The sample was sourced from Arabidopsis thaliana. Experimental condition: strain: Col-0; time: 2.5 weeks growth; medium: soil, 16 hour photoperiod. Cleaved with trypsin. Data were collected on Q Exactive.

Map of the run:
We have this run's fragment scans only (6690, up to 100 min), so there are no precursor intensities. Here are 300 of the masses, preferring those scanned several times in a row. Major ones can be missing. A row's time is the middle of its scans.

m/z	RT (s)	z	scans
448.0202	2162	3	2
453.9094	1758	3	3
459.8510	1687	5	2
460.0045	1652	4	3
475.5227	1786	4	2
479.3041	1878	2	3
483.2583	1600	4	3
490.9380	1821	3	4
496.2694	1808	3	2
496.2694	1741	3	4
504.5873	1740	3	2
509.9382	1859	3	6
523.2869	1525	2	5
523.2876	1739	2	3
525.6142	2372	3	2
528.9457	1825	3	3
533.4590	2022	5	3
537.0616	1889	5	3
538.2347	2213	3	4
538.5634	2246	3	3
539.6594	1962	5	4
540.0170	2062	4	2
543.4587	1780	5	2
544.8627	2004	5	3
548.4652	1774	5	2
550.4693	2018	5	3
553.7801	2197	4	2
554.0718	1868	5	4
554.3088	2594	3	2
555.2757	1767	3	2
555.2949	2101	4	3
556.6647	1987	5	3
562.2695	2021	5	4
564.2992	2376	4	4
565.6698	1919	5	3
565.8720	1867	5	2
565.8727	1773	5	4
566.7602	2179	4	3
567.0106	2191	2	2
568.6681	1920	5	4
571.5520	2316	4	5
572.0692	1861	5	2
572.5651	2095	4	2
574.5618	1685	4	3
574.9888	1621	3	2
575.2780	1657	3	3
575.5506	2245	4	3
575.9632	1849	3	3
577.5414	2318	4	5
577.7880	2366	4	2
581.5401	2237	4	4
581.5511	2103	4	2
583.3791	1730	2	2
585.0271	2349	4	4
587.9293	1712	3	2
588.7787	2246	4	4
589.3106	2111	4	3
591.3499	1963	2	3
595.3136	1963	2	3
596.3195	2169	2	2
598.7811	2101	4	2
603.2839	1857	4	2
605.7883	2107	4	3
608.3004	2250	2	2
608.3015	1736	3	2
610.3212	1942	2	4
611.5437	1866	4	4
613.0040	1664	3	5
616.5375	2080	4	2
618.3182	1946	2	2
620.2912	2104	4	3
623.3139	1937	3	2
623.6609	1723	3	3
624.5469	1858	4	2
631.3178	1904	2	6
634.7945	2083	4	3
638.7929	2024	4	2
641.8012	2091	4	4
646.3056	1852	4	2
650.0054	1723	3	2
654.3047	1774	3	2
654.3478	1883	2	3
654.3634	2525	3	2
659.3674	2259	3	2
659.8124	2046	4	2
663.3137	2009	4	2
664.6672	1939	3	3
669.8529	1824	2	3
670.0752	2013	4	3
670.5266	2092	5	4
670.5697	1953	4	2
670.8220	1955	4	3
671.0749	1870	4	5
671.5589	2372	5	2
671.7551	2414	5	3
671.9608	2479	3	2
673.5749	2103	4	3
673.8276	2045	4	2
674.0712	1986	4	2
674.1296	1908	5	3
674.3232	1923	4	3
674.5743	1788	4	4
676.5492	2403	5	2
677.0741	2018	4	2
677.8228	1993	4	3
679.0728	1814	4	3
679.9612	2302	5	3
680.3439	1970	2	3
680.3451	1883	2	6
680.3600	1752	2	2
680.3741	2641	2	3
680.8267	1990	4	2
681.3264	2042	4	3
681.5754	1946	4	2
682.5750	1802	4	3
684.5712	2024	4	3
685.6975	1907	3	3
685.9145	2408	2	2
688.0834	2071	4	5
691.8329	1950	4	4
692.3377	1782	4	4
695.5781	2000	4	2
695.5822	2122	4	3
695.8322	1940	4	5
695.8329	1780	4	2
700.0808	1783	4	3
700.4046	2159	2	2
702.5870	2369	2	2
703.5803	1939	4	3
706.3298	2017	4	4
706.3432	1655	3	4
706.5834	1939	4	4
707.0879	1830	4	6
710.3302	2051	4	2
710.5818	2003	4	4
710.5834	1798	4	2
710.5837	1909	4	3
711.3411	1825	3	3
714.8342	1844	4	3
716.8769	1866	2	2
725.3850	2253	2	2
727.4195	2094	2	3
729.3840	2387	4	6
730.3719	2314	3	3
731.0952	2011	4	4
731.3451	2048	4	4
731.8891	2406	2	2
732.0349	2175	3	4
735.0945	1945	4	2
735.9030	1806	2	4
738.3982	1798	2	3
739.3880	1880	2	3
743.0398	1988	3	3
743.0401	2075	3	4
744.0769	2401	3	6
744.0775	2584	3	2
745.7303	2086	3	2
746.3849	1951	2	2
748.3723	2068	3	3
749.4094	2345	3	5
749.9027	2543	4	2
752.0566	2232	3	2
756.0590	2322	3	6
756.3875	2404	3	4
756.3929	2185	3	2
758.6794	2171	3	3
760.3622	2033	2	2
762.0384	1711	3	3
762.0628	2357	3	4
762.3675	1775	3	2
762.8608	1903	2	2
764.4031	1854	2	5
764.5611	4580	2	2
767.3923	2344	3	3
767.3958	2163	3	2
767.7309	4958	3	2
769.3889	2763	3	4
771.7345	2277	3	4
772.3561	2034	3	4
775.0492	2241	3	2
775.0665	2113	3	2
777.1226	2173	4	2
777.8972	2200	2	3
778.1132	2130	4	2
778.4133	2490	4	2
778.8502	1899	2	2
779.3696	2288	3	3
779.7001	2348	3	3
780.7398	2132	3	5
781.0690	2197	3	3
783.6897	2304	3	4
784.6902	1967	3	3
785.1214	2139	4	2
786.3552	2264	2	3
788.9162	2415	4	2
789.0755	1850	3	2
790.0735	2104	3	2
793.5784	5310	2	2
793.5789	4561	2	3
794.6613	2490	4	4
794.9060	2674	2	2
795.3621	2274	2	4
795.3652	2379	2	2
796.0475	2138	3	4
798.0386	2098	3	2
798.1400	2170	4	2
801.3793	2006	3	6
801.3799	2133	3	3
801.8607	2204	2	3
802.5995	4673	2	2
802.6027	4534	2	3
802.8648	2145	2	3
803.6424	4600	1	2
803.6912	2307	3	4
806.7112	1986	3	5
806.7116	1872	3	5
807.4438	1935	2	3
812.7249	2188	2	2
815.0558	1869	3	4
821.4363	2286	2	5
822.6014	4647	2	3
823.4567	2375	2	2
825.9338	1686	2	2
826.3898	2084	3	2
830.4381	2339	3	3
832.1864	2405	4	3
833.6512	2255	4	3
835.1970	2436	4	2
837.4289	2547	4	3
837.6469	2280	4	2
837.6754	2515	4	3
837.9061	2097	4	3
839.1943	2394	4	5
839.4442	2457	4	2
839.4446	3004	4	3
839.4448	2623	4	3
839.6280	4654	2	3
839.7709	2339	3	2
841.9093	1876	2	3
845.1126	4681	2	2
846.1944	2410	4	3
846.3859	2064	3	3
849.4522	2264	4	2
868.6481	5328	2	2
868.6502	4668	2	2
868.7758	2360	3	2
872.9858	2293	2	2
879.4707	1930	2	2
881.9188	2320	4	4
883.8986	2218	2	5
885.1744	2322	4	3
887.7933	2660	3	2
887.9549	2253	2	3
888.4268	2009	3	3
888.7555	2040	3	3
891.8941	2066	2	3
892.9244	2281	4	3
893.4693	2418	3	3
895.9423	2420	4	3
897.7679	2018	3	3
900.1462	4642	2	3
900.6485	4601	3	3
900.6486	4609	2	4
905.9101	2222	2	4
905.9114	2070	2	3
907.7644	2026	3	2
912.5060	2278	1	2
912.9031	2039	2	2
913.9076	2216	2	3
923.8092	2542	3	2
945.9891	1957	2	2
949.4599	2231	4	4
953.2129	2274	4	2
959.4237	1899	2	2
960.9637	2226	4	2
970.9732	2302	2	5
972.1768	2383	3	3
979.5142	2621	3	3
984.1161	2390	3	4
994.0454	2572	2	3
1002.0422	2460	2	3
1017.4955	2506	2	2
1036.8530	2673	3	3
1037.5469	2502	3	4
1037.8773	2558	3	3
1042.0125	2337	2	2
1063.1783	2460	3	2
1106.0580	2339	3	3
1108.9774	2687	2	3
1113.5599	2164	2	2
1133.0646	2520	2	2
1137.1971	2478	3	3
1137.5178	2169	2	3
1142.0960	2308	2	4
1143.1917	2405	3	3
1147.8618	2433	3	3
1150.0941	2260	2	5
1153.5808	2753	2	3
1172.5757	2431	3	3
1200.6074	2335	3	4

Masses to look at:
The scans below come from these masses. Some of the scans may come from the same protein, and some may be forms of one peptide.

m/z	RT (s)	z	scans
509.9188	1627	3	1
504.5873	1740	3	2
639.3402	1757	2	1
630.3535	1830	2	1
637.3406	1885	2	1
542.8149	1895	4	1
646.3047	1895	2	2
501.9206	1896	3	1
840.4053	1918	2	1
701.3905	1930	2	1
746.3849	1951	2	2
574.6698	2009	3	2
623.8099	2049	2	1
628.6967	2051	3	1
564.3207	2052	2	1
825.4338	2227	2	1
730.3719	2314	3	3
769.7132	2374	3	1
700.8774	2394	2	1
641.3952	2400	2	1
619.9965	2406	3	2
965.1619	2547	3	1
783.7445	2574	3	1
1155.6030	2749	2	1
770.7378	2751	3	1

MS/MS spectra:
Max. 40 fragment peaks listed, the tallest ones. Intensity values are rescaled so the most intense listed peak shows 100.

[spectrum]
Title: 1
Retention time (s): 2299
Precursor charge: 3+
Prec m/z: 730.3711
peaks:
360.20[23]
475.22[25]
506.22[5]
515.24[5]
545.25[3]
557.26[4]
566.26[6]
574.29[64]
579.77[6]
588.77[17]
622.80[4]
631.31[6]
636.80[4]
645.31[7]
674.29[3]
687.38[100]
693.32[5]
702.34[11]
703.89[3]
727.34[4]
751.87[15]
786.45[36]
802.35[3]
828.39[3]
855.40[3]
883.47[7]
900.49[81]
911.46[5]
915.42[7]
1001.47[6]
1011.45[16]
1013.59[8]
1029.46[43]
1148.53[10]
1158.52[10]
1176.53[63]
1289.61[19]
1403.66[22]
What each peak is: 360.20 = y3; 475.22 = y4; 574.29 = y5; 687.38 = y6; 786.45 = y7; 900.49 = y8; 1013.59 = y9; 727.34 = b7; 828.39 = b8; 915.42 = b9; 1029.46 = b10; 515.24 = b10^2+; 1176.53 = b11; 588.77 = b11^2+; 1289.61 = b12; 645.31 = b12^2+; 1403.66 = b13; 702.34 = b13^2+; 751.87 = b14^2+; 557.26 = y5-17; 883.47 = y8-17; 1011.45 = b10-18; 506.22 = b10-18^2+; 1158.52 = b11-18; 579.77 = b11-18^2+; 636.80 = b12-17^2+; 693.32 = b13-18^2+; 1001.47 = a10; 1148.53 = a11
Top hit: SSSLQSHTSNFLNVLVDANR (99%)

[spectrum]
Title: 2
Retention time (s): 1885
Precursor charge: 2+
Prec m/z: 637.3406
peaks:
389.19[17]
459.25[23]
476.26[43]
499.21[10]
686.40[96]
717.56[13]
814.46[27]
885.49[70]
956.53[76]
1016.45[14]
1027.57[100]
What each peak is: 476.26 = y4; 686.40 = y6; 814.46 = y7; 885.49 = y8; 956.53 = y9; 1027.57 = y10; 389.19 = b4
Top hit: M(ox)VAAAQPIPGFR (99%)

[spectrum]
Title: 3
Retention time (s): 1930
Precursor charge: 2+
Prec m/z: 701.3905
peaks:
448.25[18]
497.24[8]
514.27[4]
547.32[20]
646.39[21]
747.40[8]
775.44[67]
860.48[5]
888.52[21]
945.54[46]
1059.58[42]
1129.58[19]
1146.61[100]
What each peak is: 448.25 = y4; 547.32 = y5; 646.39 = y6; 775.44 = y7; 888.52 = y8; 945.54 = y9; 1059.58 = y10; 1146.61 = y11; 514.27 = b6; 1129.58 = y11-17; 497.24 = b6-17
Top hit: AAISNGIEVVSVSR (99%)

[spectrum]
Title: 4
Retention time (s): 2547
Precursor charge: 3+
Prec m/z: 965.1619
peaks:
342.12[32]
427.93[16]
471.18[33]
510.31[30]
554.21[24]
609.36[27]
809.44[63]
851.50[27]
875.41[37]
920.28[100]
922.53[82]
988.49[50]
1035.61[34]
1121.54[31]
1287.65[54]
What each peak is: 875.41 = y7; 988.49 = y8; 1287.65 = y11; 851.50 = b8; 922.53 = b9; 1035.61 = b10; 609.36 = int(PEIVAV)
Top hit: IPEIVAVEALPDEETGLELNEENIEK (60%)

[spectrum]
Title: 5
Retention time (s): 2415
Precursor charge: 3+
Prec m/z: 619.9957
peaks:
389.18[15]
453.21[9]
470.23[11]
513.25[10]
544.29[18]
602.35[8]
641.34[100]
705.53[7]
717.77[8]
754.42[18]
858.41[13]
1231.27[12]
What each peak is: 544.29 = y4; 641.34 = y5; 754.42 = y6; 470.23 = b5; 858.41 = b8; 453.21 = b5-17
Top hit: AGNVQPYQFVLPPNWK (90%)

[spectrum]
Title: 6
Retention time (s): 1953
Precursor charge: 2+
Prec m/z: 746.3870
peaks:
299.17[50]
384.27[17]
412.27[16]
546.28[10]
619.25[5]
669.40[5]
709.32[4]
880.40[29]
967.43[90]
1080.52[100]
What each peak is: 546.28 = y4; 709.32 = y5; 880.40 = y7; 967.43 = y8; 1080.52 = y9; 299.17 = b3; 669.40 = b7
Top hit: IANILSGNYC(pam)QPK (70%)

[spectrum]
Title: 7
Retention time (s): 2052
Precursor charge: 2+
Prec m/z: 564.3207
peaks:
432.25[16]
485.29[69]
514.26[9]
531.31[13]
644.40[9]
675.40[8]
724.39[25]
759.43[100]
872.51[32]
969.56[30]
What each peak is: 432.25 = y4; 531.31 = y5; 644.40 = y6; 759.43 = y7; 872.51 = y8; 969.56 = y9; 485.29 = y9^2+
Top hit: SAPIDIVADVK (99%)

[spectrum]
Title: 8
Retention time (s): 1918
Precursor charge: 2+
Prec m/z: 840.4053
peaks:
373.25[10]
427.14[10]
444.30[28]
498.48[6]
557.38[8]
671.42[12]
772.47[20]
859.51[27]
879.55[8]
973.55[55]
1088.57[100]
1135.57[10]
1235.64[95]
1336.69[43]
What each peak is: 373.25 = y3; 444.30 = y4; 557.38 = y5; 671.42 = y6; 772.47 = y7; 859.51 = y8; 973.55 = y9; 1088.57 = y10; 1235.64 = y11; 1336.69 = y12
Top hit: NDNTFDNSTNIAVVR (99%)

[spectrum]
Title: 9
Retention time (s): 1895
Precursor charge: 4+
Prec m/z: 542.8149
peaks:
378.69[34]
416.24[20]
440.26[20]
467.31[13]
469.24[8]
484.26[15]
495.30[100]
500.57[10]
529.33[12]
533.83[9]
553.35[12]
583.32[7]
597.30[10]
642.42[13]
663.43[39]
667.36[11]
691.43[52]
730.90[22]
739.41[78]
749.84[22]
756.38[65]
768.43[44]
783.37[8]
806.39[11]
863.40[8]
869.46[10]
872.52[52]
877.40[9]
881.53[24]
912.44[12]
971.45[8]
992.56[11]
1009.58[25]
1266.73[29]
What each peak is: 440.26 = y4; 553.35 = y5; 768.43 = y7; 881.53 = y8; 1009.58 = y9; 1266.73 = y12; 739.41 = y14^2+; 495.30 = b5; 691.43 = b7; 992.56 = y9-17; 730.90 = y14-17^2+; 467.31 = a5; 663.43 = a7; 469.24 = int(PNSGI); 597.30 = int(PNSGIQ)
Top hit: AGRPIPVPNSGIQISQLGHVK (90%)

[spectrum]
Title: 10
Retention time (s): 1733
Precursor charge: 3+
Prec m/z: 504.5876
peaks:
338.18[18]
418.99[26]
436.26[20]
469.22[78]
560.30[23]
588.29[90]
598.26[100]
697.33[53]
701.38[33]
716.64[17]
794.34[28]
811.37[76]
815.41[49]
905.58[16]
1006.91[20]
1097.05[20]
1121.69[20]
What each peak is: 338.18 = y2; 469.22 = y3; 598.26 = y4; 697.33 = y5; 811.37 = y6; 588.29 = b7; 701.38 = b8; 815.41 = b9; 794.34 = y6-17; 436.26 = int(PPGAI)
Top hit: AGHPPGAINVEMYR (90%)

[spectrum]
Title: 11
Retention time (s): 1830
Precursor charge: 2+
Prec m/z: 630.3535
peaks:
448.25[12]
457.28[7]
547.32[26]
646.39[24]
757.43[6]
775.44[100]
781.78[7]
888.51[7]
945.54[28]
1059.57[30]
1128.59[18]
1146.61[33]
Against scan 3, the neutral mass is about 142.07 Da lighter. The peaks in common include scan 3's y4, y5, y6, y7, y8, y9, y10 and y11.
What each peak is: 448.25 = y4; 547.32 = y5; 646.39 = y6; 775.44 = y7; 888.51 = y8; 945.54 = y9; 1059.57 = y10; 1146.61 = y11; 757.43 = y7-18; 1128.59 = y11-18
Top hit: ISNGIEVVSVSR (99%)

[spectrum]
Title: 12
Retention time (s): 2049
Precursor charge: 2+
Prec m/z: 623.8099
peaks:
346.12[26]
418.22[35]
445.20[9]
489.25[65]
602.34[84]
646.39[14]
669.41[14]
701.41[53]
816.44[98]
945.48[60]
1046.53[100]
What each peak is: 418.22 = y3; 602.34 = y5; 701.41 = y6; 816.44 = y7; 945.48 = y8; 1046.53 = y9
Top hit: AETEDVIAGWR (99%)

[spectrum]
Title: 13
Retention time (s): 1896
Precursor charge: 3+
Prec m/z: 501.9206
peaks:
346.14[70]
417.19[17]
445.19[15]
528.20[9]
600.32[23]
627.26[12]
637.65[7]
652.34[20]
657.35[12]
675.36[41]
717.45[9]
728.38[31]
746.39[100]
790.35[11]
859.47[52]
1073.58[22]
What each peak is: 675.36 = y5; 746.39 = y6; 859.47 = y7; 1073.58 = y9; 652.34 = y11^2+; 528.20 = b5-18; 627.26 = b6-18
Top hit: AETEDVIAGW(diox)RPK (35%)

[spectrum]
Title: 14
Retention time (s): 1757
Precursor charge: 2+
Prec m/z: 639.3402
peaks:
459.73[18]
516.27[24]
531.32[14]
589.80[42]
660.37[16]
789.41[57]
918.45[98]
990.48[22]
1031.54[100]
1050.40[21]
What each peak is: 531.32 = y4; 660.37 = y5; 789.41 = y6; 918.45 = y7; 459.73 = y7^2+; 1031.54 = y8; 516.27 = y8^2+; 589.80 = y9^2+; 990.48 = b8
Top hit: VFLEEEKDLR (99%)

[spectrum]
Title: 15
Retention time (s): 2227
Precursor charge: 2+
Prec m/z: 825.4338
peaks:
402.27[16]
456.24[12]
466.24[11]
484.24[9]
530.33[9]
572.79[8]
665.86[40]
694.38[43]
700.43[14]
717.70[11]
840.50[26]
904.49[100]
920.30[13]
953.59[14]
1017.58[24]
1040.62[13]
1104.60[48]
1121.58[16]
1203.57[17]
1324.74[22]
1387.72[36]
What each peak is: 402.27 = y4; 530.33 = y5; 700.43 = y7; 904.49 = y9; 1017.58 = y10; 1104.60 = y11; 665.86 = y13^2+; 1387.72 = y14; 694.38 = y14^2+; 840.50 = y9-64; 1040.62 = y11-64; 484.24 = int(PESIG)
Top hit: YVGPESIGM(ox)GIQAAIK (99%)

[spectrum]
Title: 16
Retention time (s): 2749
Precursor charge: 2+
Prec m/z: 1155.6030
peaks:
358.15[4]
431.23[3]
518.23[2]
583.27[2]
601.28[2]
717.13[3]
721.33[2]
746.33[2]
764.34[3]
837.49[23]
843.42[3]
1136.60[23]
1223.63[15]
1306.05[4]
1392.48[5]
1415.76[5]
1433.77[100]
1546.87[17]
What each peak is: 837.49 = y7; 1136.60 = y10; 1223.63 = y11; 1433.77 = y13; 601.28 = b6; 764.34 = b7; 1415.76 = y13-18; 583.27 = b6-18; 746.33 = b7-18; 431.23 = int(PSFV)
Top hit: EVEVGSYLPLSPSDPSFVLFK (90%)

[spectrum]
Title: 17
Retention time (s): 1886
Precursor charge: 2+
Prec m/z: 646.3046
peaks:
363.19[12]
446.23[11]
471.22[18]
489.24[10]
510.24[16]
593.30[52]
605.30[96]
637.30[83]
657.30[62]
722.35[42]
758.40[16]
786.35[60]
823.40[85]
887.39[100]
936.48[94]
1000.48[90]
What each peak is: 510.24 = y4; 657.30 = y5; 786.35 = y6; 887.39 = y7; 1000.48 = y8; 593.30 = y5-64; 722.35 = y6-64; 823.40 = y7-64; 936.48 = y8-64; 489.24 = b4-17; 637.30 = parent-18^2+
Top hit: QYLTEFM(ox)STR (99%)

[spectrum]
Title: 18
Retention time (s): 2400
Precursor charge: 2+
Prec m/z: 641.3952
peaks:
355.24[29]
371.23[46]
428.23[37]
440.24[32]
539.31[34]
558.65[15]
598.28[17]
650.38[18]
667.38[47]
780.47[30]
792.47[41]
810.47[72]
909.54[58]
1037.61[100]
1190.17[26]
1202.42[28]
What each peak is: 371.23 = b3; 810.47 = b8; 909.54 = b9; 1037.61 = b10; 355.24 = y3-18; 650.38 = b6-18; 792.47 = b8-18
Top hit: EKIPSIAAVQLI (90%)

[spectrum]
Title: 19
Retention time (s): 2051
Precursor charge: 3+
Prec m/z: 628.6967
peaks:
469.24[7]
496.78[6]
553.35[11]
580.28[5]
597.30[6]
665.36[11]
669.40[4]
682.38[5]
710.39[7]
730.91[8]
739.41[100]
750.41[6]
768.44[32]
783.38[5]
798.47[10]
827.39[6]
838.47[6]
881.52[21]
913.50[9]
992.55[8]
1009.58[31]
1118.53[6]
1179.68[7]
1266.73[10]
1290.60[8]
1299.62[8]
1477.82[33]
Compared with scan 9, the neutral mass is about 284.16 Da lighter. Shared peaks include that scan's y5, y7, y8, y9, y12 and y14^2+.
What each peak is: 553.35 = y5; 768.44 = y7; 881.52 = y8; 1009.58 = y9; 1179.68 = y11; 1266.73 = y12; 1477.82 = y14; 739.41 = y14^2+; 992.55 = y9-17; 496.78 = y9-17^2+; 682.38 = y13-17^2+; 469.24 = int(PNSGI); 597.30 = int(PNSGIQ)
Top hit: PIPVPNSGIQISQLGHVK (90%)

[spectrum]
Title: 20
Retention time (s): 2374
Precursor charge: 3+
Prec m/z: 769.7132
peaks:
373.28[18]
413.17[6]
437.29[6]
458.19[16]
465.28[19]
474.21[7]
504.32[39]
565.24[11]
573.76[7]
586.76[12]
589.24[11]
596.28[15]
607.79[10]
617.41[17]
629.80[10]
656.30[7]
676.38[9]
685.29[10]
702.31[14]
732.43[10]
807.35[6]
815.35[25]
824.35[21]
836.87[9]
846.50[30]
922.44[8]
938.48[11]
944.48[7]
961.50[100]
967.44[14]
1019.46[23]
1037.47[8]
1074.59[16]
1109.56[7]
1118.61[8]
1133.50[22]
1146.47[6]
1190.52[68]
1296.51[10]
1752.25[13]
What each peak is: no ion series assigned
Top hit: unknown

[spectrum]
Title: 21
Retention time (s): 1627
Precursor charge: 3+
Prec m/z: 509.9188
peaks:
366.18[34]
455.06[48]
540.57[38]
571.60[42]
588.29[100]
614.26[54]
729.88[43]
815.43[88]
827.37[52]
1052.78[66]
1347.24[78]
Against scan 10, this peptide measures about 15.99 Da heavier. Recurring here: that scan's b7 and b9. Shifted by that mass: scan 10's y4 to 614.26, y6 to 827.37.
What each peak is: 614.26 = y4; 827.37 = y6; 588.29 = b7; 815.43 = b9
Top hit: AGHPPGAINVEM(ox)YR (90%)

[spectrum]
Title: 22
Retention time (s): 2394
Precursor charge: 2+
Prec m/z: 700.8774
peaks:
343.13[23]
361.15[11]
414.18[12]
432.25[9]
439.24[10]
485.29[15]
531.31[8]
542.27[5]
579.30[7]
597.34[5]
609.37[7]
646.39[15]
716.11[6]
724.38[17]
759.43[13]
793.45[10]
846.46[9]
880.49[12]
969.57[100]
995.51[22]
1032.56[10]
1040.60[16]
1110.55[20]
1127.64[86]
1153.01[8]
Relative to scan 7, this peptide measures about 273.11 Da heavier. The peaks in common include scan 7's y4, y5, y7, y9 and y9^2+.
What each peak is: 432.25 = y4; 531.31 = y5; 759.43 = y7; 969.57 = y9; 485.29 = y9^2+; 1040.60 = y10; 1127.64 = y11; 361.15 = b3; 414.18 = b4-18; 609.37 = int(PIDIVA)
Top hit: SWSAPIDIVADVK (99%)

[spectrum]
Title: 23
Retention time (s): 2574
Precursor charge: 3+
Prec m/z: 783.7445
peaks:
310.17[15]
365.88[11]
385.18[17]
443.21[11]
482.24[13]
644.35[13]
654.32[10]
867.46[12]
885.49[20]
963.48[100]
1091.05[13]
What each peak is: 310.17 = y2; 963.48 = y9; 482.24 = y9^2+; 644.35 = b6; 885.49 = b8; 867.46 = b8-18
Top hit: QPAYLALQPFGTVPAVVDGDYK (60%)

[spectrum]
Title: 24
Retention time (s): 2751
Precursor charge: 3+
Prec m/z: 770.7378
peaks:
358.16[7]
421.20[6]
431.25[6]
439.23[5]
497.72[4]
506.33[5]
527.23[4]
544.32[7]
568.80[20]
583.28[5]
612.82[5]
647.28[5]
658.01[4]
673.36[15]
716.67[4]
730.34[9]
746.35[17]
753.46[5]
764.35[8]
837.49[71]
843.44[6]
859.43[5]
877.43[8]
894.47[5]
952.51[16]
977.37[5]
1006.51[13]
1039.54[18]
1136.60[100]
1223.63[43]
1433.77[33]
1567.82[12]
Same neutral mass as scan 16, at another charge and at about the same time. Shared peaks include that scan's b7, y7, y10, y11 and y13.
What each peak is: 506.33 = y4; 837.49 = y7; 952.51 = y8; 1039.54 = y9; 1136.60 = y10; 568.80 = y10^2+; 1223.63 = y11; 1433.77 = y13; 358.16 = b3; 764.35 = b7; 877.43 = b8; 583.28 = b6-18; 746.35 = b7-18; 859.43 = b8-18
Top hit: EVEVGSYLPLSPSDPSFVLFK (90%)

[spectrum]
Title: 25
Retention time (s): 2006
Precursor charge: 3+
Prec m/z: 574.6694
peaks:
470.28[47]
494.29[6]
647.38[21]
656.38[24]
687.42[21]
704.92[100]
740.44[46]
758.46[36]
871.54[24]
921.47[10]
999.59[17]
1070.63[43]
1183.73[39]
What each peak is: 687.42 = y5; 758.46 = y6; 871.54 = y7; 999.59 = y8; 1070.63 = y9; 1183.73 = y10; 656.38 = y11^2+; 704.92 = y12^2+; 740.44 = y13^2+
Top hit: LEAPQLAQIAK(cam)QVQK (65%); alternatively LEAPQLAQIAKQVQK(cam) (5%)
The doubt is over which residue is modified.

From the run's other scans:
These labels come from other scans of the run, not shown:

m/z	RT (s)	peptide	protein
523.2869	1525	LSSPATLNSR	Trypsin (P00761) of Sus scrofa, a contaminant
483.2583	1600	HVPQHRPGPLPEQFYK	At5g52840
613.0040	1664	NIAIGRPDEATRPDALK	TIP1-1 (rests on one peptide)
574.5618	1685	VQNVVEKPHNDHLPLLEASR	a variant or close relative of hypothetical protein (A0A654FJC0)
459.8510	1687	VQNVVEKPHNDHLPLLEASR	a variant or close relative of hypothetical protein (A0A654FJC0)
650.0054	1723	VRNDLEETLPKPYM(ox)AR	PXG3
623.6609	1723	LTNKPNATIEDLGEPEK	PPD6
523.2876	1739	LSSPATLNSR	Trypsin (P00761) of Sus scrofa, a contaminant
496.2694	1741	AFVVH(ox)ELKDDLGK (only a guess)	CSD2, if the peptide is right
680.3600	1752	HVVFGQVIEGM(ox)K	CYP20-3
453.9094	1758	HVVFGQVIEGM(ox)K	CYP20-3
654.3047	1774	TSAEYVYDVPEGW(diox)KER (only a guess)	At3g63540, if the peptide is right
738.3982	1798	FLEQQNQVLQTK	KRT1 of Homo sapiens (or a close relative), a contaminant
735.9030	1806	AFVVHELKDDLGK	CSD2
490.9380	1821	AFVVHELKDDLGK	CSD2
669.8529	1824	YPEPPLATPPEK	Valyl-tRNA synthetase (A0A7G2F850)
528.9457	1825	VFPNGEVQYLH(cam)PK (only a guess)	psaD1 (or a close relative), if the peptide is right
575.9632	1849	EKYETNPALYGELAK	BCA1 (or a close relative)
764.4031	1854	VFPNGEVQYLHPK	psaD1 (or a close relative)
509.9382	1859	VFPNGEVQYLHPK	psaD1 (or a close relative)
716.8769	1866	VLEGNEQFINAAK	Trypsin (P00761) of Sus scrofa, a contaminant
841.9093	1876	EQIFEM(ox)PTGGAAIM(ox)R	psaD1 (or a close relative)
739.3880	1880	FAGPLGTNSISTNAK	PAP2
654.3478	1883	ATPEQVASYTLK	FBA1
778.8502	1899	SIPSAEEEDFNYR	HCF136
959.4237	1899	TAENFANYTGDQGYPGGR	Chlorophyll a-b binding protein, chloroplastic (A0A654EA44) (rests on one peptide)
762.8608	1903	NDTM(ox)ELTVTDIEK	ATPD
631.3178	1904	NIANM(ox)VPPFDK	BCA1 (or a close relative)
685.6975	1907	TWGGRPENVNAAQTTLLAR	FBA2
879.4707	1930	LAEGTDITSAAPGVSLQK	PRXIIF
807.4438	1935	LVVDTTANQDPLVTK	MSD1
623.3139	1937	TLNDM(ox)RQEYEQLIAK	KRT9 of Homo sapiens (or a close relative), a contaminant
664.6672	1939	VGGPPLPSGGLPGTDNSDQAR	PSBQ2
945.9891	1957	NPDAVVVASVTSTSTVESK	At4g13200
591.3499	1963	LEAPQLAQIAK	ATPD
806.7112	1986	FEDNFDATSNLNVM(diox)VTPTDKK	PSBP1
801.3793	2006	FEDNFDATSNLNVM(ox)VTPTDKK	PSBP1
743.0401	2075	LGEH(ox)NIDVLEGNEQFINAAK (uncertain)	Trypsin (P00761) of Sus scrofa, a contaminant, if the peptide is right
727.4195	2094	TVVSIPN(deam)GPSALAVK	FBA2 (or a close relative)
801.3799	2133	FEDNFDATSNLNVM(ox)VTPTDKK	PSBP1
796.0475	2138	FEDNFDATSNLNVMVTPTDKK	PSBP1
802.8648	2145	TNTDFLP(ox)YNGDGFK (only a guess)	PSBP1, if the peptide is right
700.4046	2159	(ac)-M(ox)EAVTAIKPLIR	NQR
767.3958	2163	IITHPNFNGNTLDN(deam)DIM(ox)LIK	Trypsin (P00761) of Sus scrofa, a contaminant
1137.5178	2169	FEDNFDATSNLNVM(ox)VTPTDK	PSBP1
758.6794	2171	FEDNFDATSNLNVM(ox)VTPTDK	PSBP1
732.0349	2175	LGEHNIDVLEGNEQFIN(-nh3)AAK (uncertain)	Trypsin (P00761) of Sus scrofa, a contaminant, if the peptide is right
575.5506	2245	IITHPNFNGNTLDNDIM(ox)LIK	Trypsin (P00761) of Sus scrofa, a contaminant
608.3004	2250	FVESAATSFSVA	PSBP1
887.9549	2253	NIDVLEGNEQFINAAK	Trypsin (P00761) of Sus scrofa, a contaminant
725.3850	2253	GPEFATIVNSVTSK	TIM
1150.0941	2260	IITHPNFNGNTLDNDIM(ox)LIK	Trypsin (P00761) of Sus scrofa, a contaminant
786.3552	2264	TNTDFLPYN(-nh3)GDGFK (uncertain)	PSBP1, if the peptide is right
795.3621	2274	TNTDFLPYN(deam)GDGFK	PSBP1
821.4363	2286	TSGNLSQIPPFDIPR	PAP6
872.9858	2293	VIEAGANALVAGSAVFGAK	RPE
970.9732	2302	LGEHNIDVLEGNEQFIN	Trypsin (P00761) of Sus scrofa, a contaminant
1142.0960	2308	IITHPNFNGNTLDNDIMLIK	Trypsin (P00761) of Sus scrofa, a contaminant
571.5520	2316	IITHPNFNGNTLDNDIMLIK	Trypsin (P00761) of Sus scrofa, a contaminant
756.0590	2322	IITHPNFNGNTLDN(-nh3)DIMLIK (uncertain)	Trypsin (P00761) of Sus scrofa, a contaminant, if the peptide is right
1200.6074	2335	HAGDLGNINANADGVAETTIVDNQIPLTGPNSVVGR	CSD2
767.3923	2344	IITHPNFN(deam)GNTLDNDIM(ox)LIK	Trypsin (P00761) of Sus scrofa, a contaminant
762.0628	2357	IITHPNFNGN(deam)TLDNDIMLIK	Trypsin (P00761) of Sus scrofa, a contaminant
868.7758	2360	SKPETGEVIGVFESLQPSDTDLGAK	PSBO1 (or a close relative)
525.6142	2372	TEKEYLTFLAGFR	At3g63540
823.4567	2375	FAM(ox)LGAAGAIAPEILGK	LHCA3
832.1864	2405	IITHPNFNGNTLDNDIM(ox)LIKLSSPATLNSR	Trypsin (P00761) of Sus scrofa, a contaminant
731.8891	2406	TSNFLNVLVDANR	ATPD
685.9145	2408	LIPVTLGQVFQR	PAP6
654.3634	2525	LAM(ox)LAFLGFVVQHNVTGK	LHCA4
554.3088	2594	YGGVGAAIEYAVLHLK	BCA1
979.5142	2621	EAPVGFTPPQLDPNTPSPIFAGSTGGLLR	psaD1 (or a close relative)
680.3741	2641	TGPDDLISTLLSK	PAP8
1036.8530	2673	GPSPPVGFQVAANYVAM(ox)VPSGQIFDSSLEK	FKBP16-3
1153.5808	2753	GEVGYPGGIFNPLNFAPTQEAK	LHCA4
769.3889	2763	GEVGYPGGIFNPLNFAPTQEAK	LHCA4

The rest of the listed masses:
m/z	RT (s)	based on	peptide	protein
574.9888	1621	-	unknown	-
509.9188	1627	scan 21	AGHPPGAINVEM(ox)YR	At4g27700
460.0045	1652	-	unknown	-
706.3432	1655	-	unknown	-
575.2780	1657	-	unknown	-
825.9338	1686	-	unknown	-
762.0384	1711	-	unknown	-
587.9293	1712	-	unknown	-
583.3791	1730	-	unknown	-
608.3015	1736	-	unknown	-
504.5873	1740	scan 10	AGHPPGAINVEMYR	At4g27700
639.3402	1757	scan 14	VFLEEEKDLR	PPD1
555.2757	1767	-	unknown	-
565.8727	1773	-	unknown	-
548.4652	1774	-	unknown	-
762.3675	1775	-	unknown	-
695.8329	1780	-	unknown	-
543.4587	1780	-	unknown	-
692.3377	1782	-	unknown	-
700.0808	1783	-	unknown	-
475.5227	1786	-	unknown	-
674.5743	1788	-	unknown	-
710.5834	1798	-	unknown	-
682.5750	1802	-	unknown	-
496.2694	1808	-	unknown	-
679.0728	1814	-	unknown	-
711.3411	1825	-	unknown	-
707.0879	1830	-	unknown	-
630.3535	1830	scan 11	ISNGIEVVSVSR	At1g32220
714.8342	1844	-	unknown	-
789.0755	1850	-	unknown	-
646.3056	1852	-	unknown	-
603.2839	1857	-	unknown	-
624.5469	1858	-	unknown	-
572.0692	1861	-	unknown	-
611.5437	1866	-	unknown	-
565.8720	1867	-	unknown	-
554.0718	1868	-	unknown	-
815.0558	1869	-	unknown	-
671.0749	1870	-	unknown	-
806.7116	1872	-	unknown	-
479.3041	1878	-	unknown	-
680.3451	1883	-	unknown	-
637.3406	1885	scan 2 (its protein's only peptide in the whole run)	M(ox)VAAAQPIPGFR	peptidylprolyl isomerase (A0A654EXL8) (rests on one peptide)
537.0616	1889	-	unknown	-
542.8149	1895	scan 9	AGRPIPVPNSGIQISQLGHVK	CSP41B
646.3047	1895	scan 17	QYLTEFM(ox)STR	PPD1
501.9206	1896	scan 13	AETEDVIAGW(diox)RPK (only a guess)	Valyl-tRNA synthetase (A0A7G2F850), if the peptide is right
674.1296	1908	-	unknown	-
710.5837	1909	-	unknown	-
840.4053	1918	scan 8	NDNTFDNSTNIAVVR	At2g41040
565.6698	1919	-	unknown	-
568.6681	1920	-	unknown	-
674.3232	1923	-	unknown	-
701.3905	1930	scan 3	AAISNGIEVVSVSR	At1g32220
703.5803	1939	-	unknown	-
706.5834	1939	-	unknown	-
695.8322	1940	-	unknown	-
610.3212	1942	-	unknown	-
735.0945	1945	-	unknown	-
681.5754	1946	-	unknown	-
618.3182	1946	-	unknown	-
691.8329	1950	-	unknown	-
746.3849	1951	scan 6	IANILSGNYC(pam)QPK (uncertain)	PPD6, if the peptide is right
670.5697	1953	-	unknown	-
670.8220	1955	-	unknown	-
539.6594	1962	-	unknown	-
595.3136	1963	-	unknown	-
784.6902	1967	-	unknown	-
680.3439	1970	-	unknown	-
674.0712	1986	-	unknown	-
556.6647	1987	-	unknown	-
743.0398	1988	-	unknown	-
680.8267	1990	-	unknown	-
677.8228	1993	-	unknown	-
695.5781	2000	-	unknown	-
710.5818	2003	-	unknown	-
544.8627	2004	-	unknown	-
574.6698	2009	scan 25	LEAPQLAQIAK(cam)QVQK (uncertain)	ATPD, if the peptide is right
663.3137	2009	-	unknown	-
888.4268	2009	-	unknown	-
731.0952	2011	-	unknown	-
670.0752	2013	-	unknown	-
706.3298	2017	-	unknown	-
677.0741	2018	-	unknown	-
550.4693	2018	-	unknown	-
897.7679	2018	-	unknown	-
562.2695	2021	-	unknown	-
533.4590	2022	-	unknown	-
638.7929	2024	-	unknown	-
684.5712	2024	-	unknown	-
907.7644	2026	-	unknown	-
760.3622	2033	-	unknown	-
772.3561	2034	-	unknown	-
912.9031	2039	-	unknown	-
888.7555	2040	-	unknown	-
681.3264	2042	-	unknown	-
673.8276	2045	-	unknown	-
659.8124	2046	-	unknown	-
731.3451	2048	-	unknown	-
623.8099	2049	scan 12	AETEDVIAGWR	Valyl-tRNA synthetase (A0A7G2F850)
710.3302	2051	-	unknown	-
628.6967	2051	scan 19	PIPVPNSGIQISQLGHVK	CSP41B
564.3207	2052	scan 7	SAPIDIVADVK	At1g32220
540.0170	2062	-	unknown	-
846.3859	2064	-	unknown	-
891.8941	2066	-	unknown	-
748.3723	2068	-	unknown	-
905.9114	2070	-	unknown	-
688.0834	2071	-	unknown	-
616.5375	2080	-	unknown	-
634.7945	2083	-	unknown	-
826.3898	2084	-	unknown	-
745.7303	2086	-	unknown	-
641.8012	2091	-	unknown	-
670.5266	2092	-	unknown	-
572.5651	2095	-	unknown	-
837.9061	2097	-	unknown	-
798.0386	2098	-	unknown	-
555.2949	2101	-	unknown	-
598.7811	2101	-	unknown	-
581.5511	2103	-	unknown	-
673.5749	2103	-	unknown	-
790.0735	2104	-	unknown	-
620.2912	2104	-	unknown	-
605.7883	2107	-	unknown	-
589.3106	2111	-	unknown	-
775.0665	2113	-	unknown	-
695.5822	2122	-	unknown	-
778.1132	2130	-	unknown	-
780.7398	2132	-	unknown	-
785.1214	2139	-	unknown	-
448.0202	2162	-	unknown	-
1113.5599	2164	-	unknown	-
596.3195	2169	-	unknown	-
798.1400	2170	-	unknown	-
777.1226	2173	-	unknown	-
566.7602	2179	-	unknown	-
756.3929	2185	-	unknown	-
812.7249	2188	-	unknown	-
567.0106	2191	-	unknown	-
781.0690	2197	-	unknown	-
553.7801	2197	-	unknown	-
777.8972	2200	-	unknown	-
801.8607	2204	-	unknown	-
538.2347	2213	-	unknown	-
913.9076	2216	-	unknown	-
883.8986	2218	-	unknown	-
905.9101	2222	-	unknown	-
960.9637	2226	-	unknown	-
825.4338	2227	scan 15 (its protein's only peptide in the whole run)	YVGPESIGM(ox)GIQAAIK	NIFU1 (rests on one peptide)
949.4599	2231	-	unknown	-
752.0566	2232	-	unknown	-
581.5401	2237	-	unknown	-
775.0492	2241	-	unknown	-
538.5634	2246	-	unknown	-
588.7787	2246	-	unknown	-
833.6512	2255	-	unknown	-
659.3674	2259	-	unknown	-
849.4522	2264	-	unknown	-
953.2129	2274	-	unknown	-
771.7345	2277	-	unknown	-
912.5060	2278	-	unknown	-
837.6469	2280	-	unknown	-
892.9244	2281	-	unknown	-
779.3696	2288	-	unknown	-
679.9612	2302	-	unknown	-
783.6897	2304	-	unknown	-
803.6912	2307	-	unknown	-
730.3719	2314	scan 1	SSSLQSHTSNFLNVLVDANR	ATPD
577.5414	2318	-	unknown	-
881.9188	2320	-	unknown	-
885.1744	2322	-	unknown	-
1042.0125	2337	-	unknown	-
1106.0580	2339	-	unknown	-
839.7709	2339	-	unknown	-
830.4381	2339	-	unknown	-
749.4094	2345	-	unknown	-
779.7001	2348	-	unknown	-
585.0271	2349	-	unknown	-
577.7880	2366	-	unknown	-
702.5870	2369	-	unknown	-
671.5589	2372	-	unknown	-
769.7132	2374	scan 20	unknown	-
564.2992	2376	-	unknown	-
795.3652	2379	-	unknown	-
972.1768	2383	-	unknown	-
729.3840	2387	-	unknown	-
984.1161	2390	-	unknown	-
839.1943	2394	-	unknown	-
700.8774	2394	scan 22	SWSAPIDIVADVK	At1g32220
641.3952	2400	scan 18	EKIPSIAAVQLI	NIFU2
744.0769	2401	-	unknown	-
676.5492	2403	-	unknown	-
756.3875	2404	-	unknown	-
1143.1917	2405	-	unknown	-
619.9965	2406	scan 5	AGNVQPYQFVLPPNWK	PPD6
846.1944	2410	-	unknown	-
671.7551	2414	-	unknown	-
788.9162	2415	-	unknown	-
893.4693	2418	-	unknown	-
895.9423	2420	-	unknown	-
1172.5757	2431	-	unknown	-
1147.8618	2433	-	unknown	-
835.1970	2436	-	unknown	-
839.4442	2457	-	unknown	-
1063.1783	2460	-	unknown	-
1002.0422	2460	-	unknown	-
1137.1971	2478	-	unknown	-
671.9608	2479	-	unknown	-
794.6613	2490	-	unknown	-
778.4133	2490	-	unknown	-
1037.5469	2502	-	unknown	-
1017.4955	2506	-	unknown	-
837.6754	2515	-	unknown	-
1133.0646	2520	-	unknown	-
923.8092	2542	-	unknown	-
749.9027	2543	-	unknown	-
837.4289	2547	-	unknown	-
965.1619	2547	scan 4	IPEIVAVEALPDEETGLELNEENIEK (uncertain)	NIFU2, if the peptide is right
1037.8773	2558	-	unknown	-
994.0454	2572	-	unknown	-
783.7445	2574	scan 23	QPAYLALQPFGTVPAVVDGDYK (uncertain)	GSTF9, if the peptide is right
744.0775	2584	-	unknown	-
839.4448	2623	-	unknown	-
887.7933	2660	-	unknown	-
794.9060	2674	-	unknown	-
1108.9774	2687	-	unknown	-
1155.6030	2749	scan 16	EVEVGSYLPLSPSDPSFVLFK	PPD6
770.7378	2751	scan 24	EVEVGSYLPLSPSDPSFVLFK	PPD6
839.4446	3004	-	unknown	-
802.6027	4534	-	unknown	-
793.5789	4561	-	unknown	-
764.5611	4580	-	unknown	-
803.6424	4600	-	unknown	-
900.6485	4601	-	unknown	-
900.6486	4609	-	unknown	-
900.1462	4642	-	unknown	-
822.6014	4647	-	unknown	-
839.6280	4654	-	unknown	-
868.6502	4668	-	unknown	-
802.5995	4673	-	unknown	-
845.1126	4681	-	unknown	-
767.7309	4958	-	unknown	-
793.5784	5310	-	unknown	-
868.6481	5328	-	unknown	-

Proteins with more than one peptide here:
- Scans 3, 7, 11 and 22: 4 peptides of Uncharacterized protein At1g32220, chloroplastic (At1g32220, Q9FVR6). These scans cover residues 49-61 and 81-94 of its 296 residues.
- Scans 5, 16 and 24: 2 peptides of PsbP domain-containing protein 6, chloroplastic (PPD6, Q9LXX5). These scans cover residues 69-89 and 100-115 of its 262 residues. Scan 6 may belong here too.
- Scans 9 and 19: 2 peptides of Chloroplast stem-loop binding protein of 41 kDa b, chloroplastic (CSP41B, Q9SA52). These scans cover residues 231-251 of its 378 residues.
- Scans 14 and 17: 2 peptides of PsbP domain-containing protein 1, chloroplastic (PPD1, O23403). These scans cover residues 180-189 and 267-276 of its 287 residues.